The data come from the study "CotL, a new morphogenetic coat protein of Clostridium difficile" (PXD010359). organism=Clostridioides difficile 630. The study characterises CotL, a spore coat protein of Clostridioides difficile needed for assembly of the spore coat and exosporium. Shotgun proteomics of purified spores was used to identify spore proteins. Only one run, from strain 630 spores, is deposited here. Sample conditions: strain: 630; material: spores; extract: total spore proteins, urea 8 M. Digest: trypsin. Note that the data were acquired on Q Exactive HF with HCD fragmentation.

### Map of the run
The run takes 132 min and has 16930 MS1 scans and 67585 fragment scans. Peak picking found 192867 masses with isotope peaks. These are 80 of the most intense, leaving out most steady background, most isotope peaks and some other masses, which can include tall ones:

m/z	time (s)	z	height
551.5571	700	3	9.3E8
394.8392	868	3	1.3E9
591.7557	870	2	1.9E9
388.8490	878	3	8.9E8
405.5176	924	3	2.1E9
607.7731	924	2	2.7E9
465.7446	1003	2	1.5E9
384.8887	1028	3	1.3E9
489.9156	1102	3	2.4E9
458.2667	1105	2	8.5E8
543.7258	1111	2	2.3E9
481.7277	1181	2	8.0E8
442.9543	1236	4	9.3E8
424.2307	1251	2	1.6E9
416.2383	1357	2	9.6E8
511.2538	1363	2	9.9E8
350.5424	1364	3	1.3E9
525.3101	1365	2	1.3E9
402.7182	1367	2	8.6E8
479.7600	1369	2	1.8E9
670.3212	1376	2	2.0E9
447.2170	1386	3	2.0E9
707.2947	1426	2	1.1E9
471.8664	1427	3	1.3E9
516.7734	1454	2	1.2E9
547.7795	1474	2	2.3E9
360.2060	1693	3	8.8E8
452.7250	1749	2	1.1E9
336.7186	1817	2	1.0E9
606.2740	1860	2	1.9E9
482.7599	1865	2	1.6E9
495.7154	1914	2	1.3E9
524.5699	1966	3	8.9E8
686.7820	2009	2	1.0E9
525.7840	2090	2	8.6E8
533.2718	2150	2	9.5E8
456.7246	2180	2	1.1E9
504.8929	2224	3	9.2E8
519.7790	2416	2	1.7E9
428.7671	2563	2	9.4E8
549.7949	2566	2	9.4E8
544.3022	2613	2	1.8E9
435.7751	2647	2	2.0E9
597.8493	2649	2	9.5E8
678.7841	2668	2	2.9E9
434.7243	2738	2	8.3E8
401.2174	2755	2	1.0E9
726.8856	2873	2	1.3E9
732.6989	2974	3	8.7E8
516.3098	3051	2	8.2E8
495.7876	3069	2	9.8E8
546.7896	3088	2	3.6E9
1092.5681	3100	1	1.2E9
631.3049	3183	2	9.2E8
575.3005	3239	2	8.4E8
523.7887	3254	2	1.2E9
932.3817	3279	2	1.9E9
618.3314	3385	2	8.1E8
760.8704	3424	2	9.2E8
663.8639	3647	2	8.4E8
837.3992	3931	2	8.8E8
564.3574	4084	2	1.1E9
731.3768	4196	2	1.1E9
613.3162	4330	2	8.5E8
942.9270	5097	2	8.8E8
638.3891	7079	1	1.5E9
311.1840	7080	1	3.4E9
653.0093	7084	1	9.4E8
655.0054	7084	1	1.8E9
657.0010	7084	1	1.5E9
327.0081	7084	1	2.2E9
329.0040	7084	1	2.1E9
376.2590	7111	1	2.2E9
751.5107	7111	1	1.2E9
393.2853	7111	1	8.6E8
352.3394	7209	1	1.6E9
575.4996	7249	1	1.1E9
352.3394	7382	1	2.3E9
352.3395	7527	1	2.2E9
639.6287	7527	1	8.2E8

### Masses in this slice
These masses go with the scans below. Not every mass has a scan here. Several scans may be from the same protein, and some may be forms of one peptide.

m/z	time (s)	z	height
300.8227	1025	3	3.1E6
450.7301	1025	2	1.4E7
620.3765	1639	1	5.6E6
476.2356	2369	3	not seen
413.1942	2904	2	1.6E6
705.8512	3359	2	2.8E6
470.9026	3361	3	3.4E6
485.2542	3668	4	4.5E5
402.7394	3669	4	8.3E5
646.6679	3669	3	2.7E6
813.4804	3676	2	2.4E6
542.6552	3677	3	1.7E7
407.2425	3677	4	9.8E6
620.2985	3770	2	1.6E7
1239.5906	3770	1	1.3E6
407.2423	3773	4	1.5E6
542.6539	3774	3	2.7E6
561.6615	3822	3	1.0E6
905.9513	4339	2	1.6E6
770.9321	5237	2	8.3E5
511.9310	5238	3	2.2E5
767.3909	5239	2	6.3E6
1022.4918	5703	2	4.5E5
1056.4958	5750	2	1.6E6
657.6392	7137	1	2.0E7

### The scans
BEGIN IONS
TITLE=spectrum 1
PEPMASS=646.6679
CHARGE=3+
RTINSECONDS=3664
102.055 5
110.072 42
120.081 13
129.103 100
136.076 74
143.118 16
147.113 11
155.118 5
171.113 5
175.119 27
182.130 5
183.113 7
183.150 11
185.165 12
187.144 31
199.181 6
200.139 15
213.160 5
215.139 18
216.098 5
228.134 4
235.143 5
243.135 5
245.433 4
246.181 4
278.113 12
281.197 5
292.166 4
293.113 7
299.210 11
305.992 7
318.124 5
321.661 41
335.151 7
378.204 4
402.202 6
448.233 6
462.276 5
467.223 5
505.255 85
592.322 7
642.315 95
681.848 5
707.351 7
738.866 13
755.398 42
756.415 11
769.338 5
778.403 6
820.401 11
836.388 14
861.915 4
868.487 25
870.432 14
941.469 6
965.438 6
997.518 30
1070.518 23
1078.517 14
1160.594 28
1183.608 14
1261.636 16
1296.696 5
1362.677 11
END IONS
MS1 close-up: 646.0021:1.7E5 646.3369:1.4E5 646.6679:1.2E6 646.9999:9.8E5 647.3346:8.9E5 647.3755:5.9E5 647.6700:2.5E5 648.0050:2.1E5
Peptide call: KAVYNTTYELLHGLC(cam)R (prob. 99%)
From: Isoleucine--tRNA ligase (ileS, Q182V2)
Peak labels: 642.315 y5, 505.255 y4, 136.076 immonium Y, 110.072 immonium H, 755.398 y6, 321.661 y5++, 997.518 y8, 1160.594 y9, 175.119 y1, 868.487 y7, 1070.518 b9, 215.139 int EL-CO, 1261.636 y10, 143.118 int AV-CO, 200.139 b2, 1183.608 b10, 738.866 y12++, 278.113 int YN, 299.210 b3, 1362.677 y11, 820.401 y13++, 335.151 y2, 183.113 b2-NH3, 293.113 int YE, 941.469 b8, 778.403 b7, 448.233 y3, 462.276 b4, 681.848 y11++, 102.055 immonium E, 243.135 int EL, 171.113 int AV, 1296.696 b11, 182.130 b2-H2O, 216.098 int NT, 281.197 b3-H2O, 318.124 y2-NH3, 378.204 y6++

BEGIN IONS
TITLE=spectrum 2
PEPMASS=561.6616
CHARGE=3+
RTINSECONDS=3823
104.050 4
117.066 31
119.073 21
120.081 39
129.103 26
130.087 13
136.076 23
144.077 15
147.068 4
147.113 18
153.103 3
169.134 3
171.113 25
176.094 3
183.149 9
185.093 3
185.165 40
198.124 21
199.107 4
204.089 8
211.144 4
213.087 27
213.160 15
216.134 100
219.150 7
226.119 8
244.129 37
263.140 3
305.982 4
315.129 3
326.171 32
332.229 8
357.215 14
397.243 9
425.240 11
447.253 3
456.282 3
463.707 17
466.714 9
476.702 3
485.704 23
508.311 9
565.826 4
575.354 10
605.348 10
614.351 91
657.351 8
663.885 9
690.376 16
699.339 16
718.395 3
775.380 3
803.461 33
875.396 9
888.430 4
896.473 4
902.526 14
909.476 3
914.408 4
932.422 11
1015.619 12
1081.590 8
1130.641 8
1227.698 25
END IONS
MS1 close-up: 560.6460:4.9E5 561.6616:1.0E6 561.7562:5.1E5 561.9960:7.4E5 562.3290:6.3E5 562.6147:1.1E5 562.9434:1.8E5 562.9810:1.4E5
Peptide call: (cam)-SVLVPDLVLDKDGKK (prob. 70%)
From: Isoleucine--tRNA ligase (ileS, Q182V2), if the peptide is right
Peak labels: 216.134 a2, 614.351 y11++, 185.165 int VL-CO, 244.129 b2, 803.461 y7, 326.171 int PDL, 117.066 a1, 213.087 int PD, 129.103 y1-H2O, 1227.698 y11, 147.113 y1, 690.376 y6, 213.160 int VL, 902.526 y8, 357.215 b3, 130.087 y1-NH3, 1015.619 y9, 425.240 int LVPD, 605.348 y11-H2O++, 575.354 y5, 663.885 y12++, 508.311 y9++, 1130.641 y10, 332.229 y3, 226.119 b2-H2O, 565.826 y10++, 456.282 b4, 447.253 y4, 185.093 int PD-CO

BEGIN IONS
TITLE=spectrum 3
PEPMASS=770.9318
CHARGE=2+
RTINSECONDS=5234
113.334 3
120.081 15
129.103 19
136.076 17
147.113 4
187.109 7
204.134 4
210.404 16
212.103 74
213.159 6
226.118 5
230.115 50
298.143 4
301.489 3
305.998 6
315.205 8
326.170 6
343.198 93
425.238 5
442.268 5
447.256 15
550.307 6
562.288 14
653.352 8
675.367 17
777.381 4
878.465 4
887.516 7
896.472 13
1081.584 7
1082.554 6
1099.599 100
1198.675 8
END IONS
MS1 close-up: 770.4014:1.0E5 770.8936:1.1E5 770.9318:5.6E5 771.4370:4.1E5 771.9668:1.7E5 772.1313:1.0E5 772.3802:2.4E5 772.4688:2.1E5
Peptide call: (carb)-SVLVPDLVLDKDGK (prob. 85%)
From: Isoleucine--tRNA ligase (ileS, Q182V2)
Peak labels: 1099.599 y10, 343.198 b3, 212.103 b2-H2O, 230.115 b2, 129.103 y1-H2O, 675.367 y6, 447.256 y4, 562.288 y5, 653.352 int PDLVLD, 315.205 a3, 1198.675 y11, 1081.584 y10-H2O, 187.109 y2-NH3, 887.516 y8, 326.170 int PDL, 550.307 y10++, 213.159 int VL, 425.238 int LVPD, 442.268 b4, 204.134 y2, 147.113 y1

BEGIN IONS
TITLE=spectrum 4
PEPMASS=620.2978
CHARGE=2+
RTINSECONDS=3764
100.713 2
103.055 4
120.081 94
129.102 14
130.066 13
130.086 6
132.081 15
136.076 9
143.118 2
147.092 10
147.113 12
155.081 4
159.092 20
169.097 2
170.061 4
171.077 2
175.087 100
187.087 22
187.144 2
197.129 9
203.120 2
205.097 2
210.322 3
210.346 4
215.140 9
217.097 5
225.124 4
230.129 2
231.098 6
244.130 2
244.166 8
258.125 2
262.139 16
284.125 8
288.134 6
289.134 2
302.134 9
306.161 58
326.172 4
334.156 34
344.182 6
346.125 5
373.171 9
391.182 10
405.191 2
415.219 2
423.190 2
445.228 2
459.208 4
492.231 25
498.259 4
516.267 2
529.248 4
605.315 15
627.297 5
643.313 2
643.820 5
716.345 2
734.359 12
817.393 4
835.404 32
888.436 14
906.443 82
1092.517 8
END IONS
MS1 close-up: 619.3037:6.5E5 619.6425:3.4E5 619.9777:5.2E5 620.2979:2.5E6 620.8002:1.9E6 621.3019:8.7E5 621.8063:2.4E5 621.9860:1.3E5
Peptide call: FWATELTEDK (prob. 99%)
From: Isoleucine--tRNA ligase (ileS, Q182V2)
Peak labels: 120.081 immonium F, 906.443 y8, 306.161 a2, 334.156 b2, 835.404 y7, 492.231 y4, 159.092 immonium W, 262.139 y2, 605.315 y5, 129.102 y1-H2O, 888.436 y8-H2O, 734.359 y6, 147.113 y1, 391.182 y3, 373.171 y3-H2O, 215.140 int LT, 197.129 int LT-H2O, 302.134 int ATE, 1092.517 y9, 284.125 int ATE-H2O, 231.098 int TE, 344.182 int TEL, 130.086 y1-NH3, 346.125 int TED, 326.172 int TEL-H2O, 817.393 y7-H2O, 459.208 int LTED, 244.130 y2-H2O, 716.345 y6-H2O, 258.125 int WA, 445.228 int TELT, 187.144 int LT-CO, 405.191 b3, 415.219 int ATEL, 230.129 int WA-CO

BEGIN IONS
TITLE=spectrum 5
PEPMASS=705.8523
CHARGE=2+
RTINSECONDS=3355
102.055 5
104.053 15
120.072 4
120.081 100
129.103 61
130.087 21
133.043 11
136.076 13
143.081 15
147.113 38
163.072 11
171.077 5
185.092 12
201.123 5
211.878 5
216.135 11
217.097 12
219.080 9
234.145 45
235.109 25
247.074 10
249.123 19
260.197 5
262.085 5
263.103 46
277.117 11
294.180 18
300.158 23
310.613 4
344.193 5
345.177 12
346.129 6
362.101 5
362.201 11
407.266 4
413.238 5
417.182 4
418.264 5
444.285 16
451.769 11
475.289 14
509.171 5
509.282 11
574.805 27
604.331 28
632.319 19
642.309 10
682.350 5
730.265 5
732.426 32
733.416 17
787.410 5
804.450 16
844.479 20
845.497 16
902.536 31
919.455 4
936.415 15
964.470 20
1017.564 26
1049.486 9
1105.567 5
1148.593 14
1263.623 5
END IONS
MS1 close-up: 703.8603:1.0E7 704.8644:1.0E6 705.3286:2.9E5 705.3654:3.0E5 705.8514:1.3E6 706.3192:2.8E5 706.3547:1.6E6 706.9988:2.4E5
Peptide call: FDMDGLKEIQSK (prob. 99%)
From: Isoleucine--tRNA ligase (ileS, Q182V2)
Peak labels: 120.081 immonium F, 129.103 y1-H2O, 263.103 b2, 234.145 y2, 147.113 y1, 732.426 y6, 902.536 y8, 604.331 y5, 574.805 y10++, 1017.564 y9, 235.109 a2, 130.087 y1-NH3, 632.319 y11++, 845.497 y7, 104.053 immonium M, 936.415 b8, 475.289 y4, 1148.593 y10, 345.177 y3-NH3, 362.201 y3, 451.769 y8++, 509.282 y9++, 216.135 y2-H2O, 247.074 int DM, 1049.486 b9, 219.080 int DM-CO, 1263.623 y11, 102.055 immonium E, 362.101 int DMD, 509.171 b4, 344.193 y3-H2O, 417.182 int MDGL

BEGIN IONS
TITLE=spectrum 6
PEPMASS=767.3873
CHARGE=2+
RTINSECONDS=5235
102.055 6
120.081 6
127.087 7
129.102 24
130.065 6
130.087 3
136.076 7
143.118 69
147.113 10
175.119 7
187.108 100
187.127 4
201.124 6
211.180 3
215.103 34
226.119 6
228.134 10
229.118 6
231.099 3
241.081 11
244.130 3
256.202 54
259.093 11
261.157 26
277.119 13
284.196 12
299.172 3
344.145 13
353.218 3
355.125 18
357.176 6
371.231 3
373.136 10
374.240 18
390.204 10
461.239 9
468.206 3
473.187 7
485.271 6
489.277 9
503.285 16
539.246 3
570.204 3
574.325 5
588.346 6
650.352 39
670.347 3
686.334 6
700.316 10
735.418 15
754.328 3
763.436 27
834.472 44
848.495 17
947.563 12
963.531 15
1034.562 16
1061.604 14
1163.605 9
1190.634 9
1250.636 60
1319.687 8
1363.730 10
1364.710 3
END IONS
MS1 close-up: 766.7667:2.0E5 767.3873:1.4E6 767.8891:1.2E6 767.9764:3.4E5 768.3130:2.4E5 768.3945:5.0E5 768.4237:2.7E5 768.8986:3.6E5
Peptide call: DVEENLAIFELNK (prob. 90%)
From: Isoleucine--tRNA ligase (ileS, Q182V2)
Peak labels: 187.108 a2, 834.472 y7, 650.352 y5, 215.103 b2, 763.436 y6, 261.157 y2, 129.102 y1-H2O, 355.125 int EEN-H2O, 374.240 y3, 503.285 y4, 1061.604 y9, 277.119 int FE, 344.145 b3, 947.563 y8, 259.093 int EE, 241.081 int EE-H2O, 228.134 int NL, 373.136 int EEN, 390.204 int IFE, 147.113 y1, 700.316 b6, 1190.634 y10, 461.239 int AIFE, 1319.687 y11, 473.187 b4, 485.271 y4-H2O, 120.081 immonium F, 357.176 int ENL, 102.055 immonium E, 229.118 int VE, 201.124 int VE-CO, 130.087 y1-NH3, 570.204 b5-NH3, 299.172 int NLA, 754.328 b7-NH3, 244.130 y2-NH3, 231.099 int EE-CO

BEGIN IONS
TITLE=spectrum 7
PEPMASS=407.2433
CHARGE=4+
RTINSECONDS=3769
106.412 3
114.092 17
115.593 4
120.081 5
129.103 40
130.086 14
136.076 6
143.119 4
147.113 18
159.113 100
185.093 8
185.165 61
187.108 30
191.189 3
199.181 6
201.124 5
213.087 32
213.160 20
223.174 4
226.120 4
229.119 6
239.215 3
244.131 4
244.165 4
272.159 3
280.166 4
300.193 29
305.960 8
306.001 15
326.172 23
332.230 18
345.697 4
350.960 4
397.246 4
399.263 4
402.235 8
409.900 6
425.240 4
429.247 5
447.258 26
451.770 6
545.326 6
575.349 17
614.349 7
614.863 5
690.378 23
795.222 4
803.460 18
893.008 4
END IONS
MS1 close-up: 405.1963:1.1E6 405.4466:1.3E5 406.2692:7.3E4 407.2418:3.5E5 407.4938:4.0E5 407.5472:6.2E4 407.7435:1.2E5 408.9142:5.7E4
Peptide call: SVLVPDLVLDKDGKK (prob. 99%)
From: Isoleucine--tRNA ligase (ileS, Q182V2)
Peak labels: 159.113 a2, 185.165 int VL-CO, 129.103 y1-H2O, 213.087 int PD, 187.108 b2, 300.193 b3, 447.258 y4, 326.172 int PDL, 690.378 y6, 213.160 int VL, 803.460 y7, 332.230 y3, 147.113 y1, 575.349 y5, 130.086 y1-NH3, 185.093 int PD-CO, 402.235 y7++, 614.349 y11++, 451.770 y8++, 229.119 int DL, 409.900 y11+++, 201.124 int DL-CO, 429.247 y4-H2O, 425.240 int LVPD, 345.697 y6++, 399.263 b4, 244.131 int DK

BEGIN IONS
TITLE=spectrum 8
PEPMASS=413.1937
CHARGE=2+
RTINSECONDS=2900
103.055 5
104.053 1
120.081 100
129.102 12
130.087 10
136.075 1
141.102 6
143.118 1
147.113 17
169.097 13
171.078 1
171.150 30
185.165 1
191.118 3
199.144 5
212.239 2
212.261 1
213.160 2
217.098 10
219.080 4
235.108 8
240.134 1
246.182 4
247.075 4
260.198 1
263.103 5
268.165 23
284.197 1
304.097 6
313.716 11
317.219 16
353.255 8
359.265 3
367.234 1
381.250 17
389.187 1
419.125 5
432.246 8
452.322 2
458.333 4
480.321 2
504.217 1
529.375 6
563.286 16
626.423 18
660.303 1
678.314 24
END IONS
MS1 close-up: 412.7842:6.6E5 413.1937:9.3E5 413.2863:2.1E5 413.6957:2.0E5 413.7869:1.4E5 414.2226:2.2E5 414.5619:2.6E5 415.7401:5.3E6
Compared with scan 5, this peptide measures about 585.32 Da lighter. Shared peaks include scan 5's b2 and y1. Moved by the same mass: scan 5's y8 to 317.219 (y3 here), y9 to 432.246 (y4 here), y10 to 563.286 (y5 here), y11 to 678.314 (y6 here).
Peptide call: FDMDGLK (prob. 99%)
From: Isoleucine--tRNA ligase (ileS, Q182V2)
Peak labels: 120.081 immonium F, 678.314 y6, 147.113 y1, 563.286 y5, 317.219 y3, 129.102 y1-H2O, 130.087 y1-NH3, 235.108 a2, 432.246 y4, 304.097 int MDG, 263.103 b2, 419.125 int DMDG, 219.080 int DM-CO, 247.075 int DM, 660.303 y6-H2O, 260.198 y2, 104.053 immonium M

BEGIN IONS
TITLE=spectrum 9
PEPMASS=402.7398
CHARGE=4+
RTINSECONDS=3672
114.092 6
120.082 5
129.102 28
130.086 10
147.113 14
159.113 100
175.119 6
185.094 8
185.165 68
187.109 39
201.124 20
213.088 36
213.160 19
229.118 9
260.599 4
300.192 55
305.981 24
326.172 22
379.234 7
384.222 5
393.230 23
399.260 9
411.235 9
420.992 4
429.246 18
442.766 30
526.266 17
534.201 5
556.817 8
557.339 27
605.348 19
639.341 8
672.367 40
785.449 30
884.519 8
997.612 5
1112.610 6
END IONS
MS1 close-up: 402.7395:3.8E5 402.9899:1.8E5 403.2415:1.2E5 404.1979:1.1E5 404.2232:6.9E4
Compared with scan 7, the neutral mass is about 18.01 Da lighter. Shared peaks include that scan's b2, b3, b4 and y1. Shifted by that mass, divided by the ion's charge: scan 7's y4 to 429.246, y5 to 557.339, y6 to 672.367, y7 to 785.449, y7++ to 393.230.
Peptide call: SVLVPDLVLDKD(-h2o)GKK (prob. 85%)
From: Isoleucine--tRNA ligase (ileS, Q182V2)
Peak labels: 159.113 a2, 185.165 int VL-CO, 300.192 b3, 672.367 y6, 187.109 b2, 213.088 int PD, 442.766 y8++, 785.449 y7, 129.102 y1-H2O, 557.339 y5, 393.230 y7++, 326.172 int PDL, 201.124 int DL-CO, 213.160 int VL, 605.348 y11++, 429.246 y4, 147.113 y1, 130.086 y1-NH3, 411.235 y4-H2O, 399.260 b4, 229.118 int DL, 556.817 y10++, 185.094 int PD-CO, 884.519 y8, 384.222 y7-H2O++, 997.612 y9

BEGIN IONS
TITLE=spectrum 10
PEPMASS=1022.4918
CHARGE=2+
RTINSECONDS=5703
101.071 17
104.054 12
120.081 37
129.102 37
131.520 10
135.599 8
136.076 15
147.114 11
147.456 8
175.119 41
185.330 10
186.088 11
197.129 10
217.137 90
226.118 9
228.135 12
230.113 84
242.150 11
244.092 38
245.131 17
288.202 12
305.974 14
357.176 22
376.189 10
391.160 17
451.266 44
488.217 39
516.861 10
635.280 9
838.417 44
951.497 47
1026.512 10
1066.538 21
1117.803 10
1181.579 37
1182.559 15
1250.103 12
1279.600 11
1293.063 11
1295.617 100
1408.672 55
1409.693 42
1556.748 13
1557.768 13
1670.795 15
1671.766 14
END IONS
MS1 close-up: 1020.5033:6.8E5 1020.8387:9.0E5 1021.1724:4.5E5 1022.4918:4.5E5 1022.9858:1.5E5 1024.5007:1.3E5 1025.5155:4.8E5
Peptide call: MIQDFINDDLSNWYIR picked at isotope +1 (prob. 99%)
From: Isoleucine--tRNA ligase (ileS, Q182V2)
Peak labels: 1295.617 y10, 217.137 a2, 1408.672 y11, 951.497 y7, 838.417 y6, 451.266 y3, 175.119 y1, 488.217 b4, 244.092 int QD, 1181.579 y9, 120.081 immonium F, 357.176 int IQD, 1066.538 y8, 101.071 immonium Q, 391.160 int QDF, 245.131 b2, 136.076 immonium Y, 1670.795 y13, 228.135 int IN, 288.202 y2, 104.054 immonium M, 242.150 int IQ, 376.189 int DFI, 635.280 b5

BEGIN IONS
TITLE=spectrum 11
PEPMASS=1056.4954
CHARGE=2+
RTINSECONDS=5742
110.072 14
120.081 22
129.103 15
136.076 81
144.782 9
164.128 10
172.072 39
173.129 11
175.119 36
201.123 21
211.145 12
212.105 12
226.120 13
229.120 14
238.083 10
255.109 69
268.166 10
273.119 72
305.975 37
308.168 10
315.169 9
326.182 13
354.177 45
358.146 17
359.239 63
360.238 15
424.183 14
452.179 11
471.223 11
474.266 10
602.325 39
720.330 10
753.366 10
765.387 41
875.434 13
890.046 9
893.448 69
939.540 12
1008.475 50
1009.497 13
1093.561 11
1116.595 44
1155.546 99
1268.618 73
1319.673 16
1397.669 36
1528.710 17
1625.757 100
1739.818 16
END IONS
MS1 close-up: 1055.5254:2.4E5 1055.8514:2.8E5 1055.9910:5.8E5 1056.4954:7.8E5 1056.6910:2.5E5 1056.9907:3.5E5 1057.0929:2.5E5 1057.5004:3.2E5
Peptide call: GNTVNPMELFDQYGADALR picked at isotope +1 (prob. 98%)
From: Isoleucine--tRNA ligase (ileS, Q182V2)
Peak labels: 1625.757 y14, 1155.546 y10, 136.076 immonium Y, 1268.618 y11, 273.119 b3, 893.448 y8, 255.109 b3-H2O, 359.239 y3, 1008.475 y9, 354.177 b4-H2O, 765.387 y7, 602.325 y6, 172.072 b2, 175.119 y1, 1397.669 y12, 120.081 immonium F, 201.123 int TV, 358.146 int PME, 1528.710 y13, 1739.818 y15, 875.434 y8-H2O, 212.105 int NP, 173.129 int TV-CO, 474.266 y4, 315.169 int NTV

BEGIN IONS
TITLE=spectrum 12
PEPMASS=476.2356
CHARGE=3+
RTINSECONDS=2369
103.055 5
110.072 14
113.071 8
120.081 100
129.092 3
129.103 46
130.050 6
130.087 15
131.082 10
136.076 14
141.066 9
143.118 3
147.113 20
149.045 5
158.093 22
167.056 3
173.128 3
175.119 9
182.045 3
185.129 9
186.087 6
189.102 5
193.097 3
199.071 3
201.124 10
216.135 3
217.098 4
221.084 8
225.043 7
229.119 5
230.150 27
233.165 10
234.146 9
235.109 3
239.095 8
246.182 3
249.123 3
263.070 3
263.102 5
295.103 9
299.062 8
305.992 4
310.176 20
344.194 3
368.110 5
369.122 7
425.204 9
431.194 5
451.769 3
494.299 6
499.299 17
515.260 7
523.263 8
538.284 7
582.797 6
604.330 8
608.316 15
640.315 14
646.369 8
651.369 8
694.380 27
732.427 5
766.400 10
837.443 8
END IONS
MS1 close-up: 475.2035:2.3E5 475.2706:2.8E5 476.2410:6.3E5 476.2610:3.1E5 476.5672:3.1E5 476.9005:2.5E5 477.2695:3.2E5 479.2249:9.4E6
Compared with scan 5, this peptide measures about 15.99 Da heavier. Shared peaks include scan 5's b2, y1, y2, y5, y6 and y8++. Moved by the same mass, divided by the ion's charge: that scan's y10++ to 582.797, y11++ to 640.315.
Peptide call: FDM(ox)DGLKEIQSK (prob. 99%)
From: Isoleucine--tRNA ligase (ileS, Q182V2)
Peak labels: 120.081 immonium F, 129.103 y1-H2O, 147.113 y1, 608.316 y11-CH4SO++, 130.087 y1-NH3, 640.315 y11++, 234.146 y2, 604.330 y5, 582.797 y10++, 732.427 y6, 263.102 b2, 344.194 y3-H2O, 451.769 y8++, 235.109 a2, 216.135 y2-H2O

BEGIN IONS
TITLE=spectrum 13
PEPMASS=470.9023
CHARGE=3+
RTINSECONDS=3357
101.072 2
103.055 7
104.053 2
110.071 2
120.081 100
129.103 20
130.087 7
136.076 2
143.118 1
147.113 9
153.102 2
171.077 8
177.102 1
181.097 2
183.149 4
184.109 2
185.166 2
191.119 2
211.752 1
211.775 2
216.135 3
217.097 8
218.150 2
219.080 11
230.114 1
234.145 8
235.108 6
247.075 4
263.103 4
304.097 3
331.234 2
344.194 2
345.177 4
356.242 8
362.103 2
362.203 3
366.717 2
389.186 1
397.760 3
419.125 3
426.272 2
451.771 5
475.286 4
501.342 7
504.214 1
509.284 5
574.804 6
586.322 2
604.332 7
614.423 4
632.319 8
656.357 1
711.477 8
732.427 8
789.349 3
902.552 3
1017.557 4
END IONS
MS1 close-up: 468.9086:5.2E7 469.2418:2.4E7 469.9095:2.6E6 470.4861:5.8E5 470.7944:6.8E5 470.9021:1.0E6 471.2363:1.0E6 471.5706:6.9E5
The same neutral mass as scan 5, at another charge and at about the same time. The peaks in common include that scan's y4, y5, y6, y8++, y9, y9++, y10++ and y11++.
Peptide call: FDMDGLKEIQSK (prob. 99%)
From: Isoleucine--tRNA ligase (ileS, Q182V2)
Peak labels: 120.081 immonium F, 129.103 y1-H2O, 219.080 int DM-CO, 147.113 y1, 234.145 y2, 632.319 y11++, 732.427 y6, 130.087 y1-NH3, 604.332 y5, 574.804 y10++, 235.108 a2, 509.284 y9++, 451.771 y8++, 263.103 b2, 247.075 int DM, 475.286 y4, 1017.557 y9, 345.177 y3-NH3, 304.097 int MDG, 216.135 y2-H2O, 362.203 y3, 419.125 int DMDG, 344.194 y3-H2O, 104.053 immonium M, 101.072 immonium Q, 586.322 y5-H2O, 362.103 int DMD, 366.717 y6++
Probably mixed in: AGTPIGILAK (2+, m/z 470.80): 218.150 y2, 230.114 b3, 331.234 y3, 501.342 y5, 614.423 y6, 711.477 y7

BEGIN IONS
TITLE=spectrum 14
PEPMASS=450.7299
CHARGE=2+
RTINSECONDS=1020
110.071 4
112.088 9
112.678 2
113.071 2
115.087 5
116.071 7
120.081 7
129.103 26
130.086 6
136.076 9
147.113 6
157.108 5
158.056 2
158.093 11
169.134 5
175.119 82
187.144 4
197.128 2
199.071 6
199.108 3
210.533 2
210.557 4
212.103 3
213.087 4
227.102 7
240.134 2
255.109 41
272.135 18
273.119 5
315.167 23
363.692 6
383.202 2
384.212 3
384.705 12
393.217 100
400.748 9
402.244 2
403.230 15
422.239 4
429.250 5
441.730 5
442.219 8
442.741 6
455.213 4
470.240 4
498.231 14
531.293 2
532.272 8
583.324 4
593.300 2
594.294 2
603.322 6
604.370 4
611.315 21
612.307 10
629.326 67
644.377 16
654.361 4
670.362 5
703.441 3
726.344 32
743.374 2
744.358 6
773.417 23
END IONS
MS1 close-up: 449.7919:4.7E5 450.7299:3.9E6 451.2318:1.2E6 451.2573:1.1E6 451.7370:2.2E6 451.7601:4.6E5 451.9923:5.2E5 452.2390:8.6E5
Peptide call: DRPELDR (prob. 99%)
From: Isoleucine--tRNA ligase (ileS, Q182V2)
Peak labels: 393.217 y6++, 175.119 y1, 629.326 y5, 255.109 b2-NH3, 726.344 b6, 315.167 y5++, 611.315 b5, 272.135 b2, 403.230 y3, 498.231 b4, 384.705 y6-NH3++, 158.093 y1-NH3, 112.088 immonium R-NH3, 532.272 y4, 442.219 prec-NH3++, 227.102 int PE, 157.108 y1-H2O, 273.119 y2-NH3, 441.730 prec-H2O++, 583.324 a5, 470.240 a4, 455.213 int PELD, 199.108 int PE-CO, 384.212 y6-H2O++, 383.202 int RPE, 594.294 b5-NH3, 593.300 b5-H2O

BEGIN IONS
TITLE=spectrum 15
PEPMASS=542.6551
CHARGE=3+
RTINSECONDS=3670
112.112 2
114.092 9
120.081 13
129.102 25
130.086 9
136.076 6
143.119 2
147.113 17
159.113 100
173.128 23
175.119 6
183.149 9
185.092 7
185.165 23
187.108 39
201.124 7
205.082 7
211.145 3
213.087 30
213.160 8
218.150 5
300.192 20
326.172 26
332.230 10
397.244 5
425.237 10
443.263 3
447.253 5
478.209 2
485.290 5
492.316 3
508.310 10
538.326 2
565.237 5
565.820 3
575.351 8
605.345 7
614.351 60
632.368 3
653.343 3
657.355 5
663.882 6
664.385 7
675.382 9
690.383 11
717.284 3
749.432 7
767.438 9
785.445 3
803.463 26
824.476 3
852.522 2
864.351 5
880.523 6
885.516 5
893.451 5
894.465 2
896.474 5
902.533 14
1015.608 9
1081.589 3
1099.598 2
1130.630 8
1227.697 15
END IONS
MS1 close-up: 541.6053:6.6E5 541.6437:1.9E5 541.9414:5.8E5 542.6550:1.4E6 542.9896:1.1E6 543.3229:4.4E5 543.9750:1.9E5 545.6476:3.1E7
Same neutral mass as scan 7, at another charge, but 2 min earlier. The peaks in common include that scan's b3, y1, y3, y4, y5, y6, y7 and y11++.
Peptide call: SVLVPDLVLDKDGKK (prob. 99%)
From: Isoleucine--tRNA ligase (ileS, Q182V2)
Peak labels: 159.113 a2, 614.351 y11++, 187.108 b2, 213.087 int PD, 803.463 y7, 326.172 int PDL, 129.102 y1-H2O, 185.165 int VL-CO, 300.192 b3, 147.113 y1, 1227.697 y11, 902.533 y8, 690.383 y6, 508.310 y9++, 332.230 y3, 425.237 int LVPD, 130.086 y1-NH3, 1015.608 y9, 575.351 y5, 1130.630 y10, 213.160 int VL, 185.092 int PD-CO, 605.345 y11-H2O++, 664.385 y12++ 13C, 663.882 y12++, 447.253 y4, 785.445 y7-H2O, 565.820 y10++, 538.326 int PDLVL

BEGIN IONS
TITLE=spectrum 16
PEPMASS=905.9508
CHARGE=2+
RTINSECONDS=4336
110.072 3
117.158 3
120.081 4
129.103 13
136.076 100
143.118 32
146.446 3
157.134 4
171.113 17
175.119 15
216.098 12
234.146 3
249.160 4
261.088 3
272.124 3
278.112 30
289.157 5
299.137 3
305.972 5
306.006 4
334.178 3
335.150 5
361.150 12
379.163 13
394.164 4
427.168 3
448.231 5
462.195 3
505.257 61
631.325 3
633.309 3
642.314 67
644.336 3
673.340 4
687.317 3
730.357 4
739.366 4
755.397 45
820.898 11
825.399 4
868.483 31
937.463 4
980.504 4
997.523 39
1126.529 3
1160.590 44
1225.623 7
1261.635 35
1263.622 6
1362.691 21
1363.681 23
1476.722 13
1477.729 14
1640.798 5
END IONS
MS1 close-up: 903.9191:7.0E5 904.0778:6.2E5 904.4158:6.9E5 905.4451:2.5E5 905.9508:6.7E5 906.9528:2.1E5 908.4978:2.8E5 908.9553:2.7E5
Relative to scan 1, the neutral mass is about 127.09 Da lighter. The peaks in common include that scan's y4, y5, y6, y7, y8, y9, y10 and y11.
Peptide call: AVYN(deam)TTYELLHGLC(cam)R (prob. 70%) / AVYNTTYELLHGLC(cam)R picked at isotope +1 (prob. 20%)
Either deamidation, or the instrument picked a heavier isotope.
From: Isoleucine--tRNA ligase (ileS, Q182V2)
Peak labels (best match): 136.076 immonium Y, 642.314 y5, 505.257 y4, 755.397 y6, 1160.590 y9, 997.523 y8, 1261.635 y10, 143.118 a2, 868.483 y7, 1362.691 y11, 171.113 b2, 175.119 y1, 1477.729 y12, 1476.722 b13, 820.898 y13++, 1640.798 y13, 335.150 y2, 448.231 y3, 739.366 y12++, 730.357 b13-NH3++, 394.164 int TYE, 980.504 y8-NH3, 673.340 y11-NH3++, 110.072 immonium H, 631.325 y10++, 334.178 b3

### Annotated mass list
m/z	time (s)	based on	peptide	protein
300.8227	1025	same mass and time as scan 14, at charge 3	DRPELDR	ileS
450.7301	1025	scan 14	DRPELDR	ileS
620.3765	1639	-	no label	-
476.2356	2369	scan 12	FDM(ox)DGLKEIQSK	ileS
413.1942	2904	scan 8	FDMDGLK	ileS
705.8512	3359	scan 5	FDMDGLKEIQSK	ileS
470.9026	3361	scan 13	FDMDGLKEIQSK	ileS
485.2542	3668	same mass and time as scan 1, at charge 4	KAVYNTTYELLHGLC(cam)R	ileS
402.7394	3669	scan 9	SVLVPDLVLDKD(-h2o)GKK	ileS
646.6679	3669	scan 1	KAVYNTTYELLHGLC(cam)R	ileS
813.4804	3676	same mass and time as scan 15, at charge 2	SVLVPDLVLDKDGKK	ileS
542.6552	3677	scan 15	SVLVPDLVLDKDGKK	ileS
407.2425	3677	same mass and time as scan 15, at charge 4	SVLVPDLVLDKDGKK	ileS
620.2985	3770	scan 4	FWATELTEDK	ileS
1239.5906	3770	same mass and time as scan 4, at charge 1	FWATELTEDK	ileS
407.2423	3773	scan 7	SVLVPDLVLDKDGKK	ileS
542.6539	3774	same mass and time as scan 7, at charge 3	SVLVPDLVLDKDGKK	ileS
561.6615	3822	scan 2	(cam)-SVLVPDLVLDKDGKK (uncertain)	ileS, if the peptide is right
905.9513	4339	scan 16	AVYN(deam)TTYELLHGLC(cam)R (uncertain)	ileS
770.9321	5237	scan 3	(carb)-SVLVPDLVLDKDGK	ileS
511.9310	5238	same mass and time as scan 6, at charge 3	DVEENLAIFELNK	ileS
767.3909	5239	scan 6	DVEENLAIFELNK	ileS
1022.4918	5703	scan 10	MIQDFINDDLSNWYIR picked at isotope +1	ileS
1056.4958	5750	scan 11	GNTVNPMELFDQYGADALR picked at isotope +1	ileS
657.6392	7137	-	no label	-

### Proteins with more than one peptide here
- Scans 1, 3, 4, 5, 6, 7, 8, 9, 10, 11, 12, 13, 14, 15 and 16: 11 peptides of Isoleucine--tRNA ligase (ileS, Q182V2). These scans cover residues 578-592, 598-616, 631-642, 674-680, 692-704, 708-723 and 729-754 of its 1035 residues. Scan 2 may belong here too.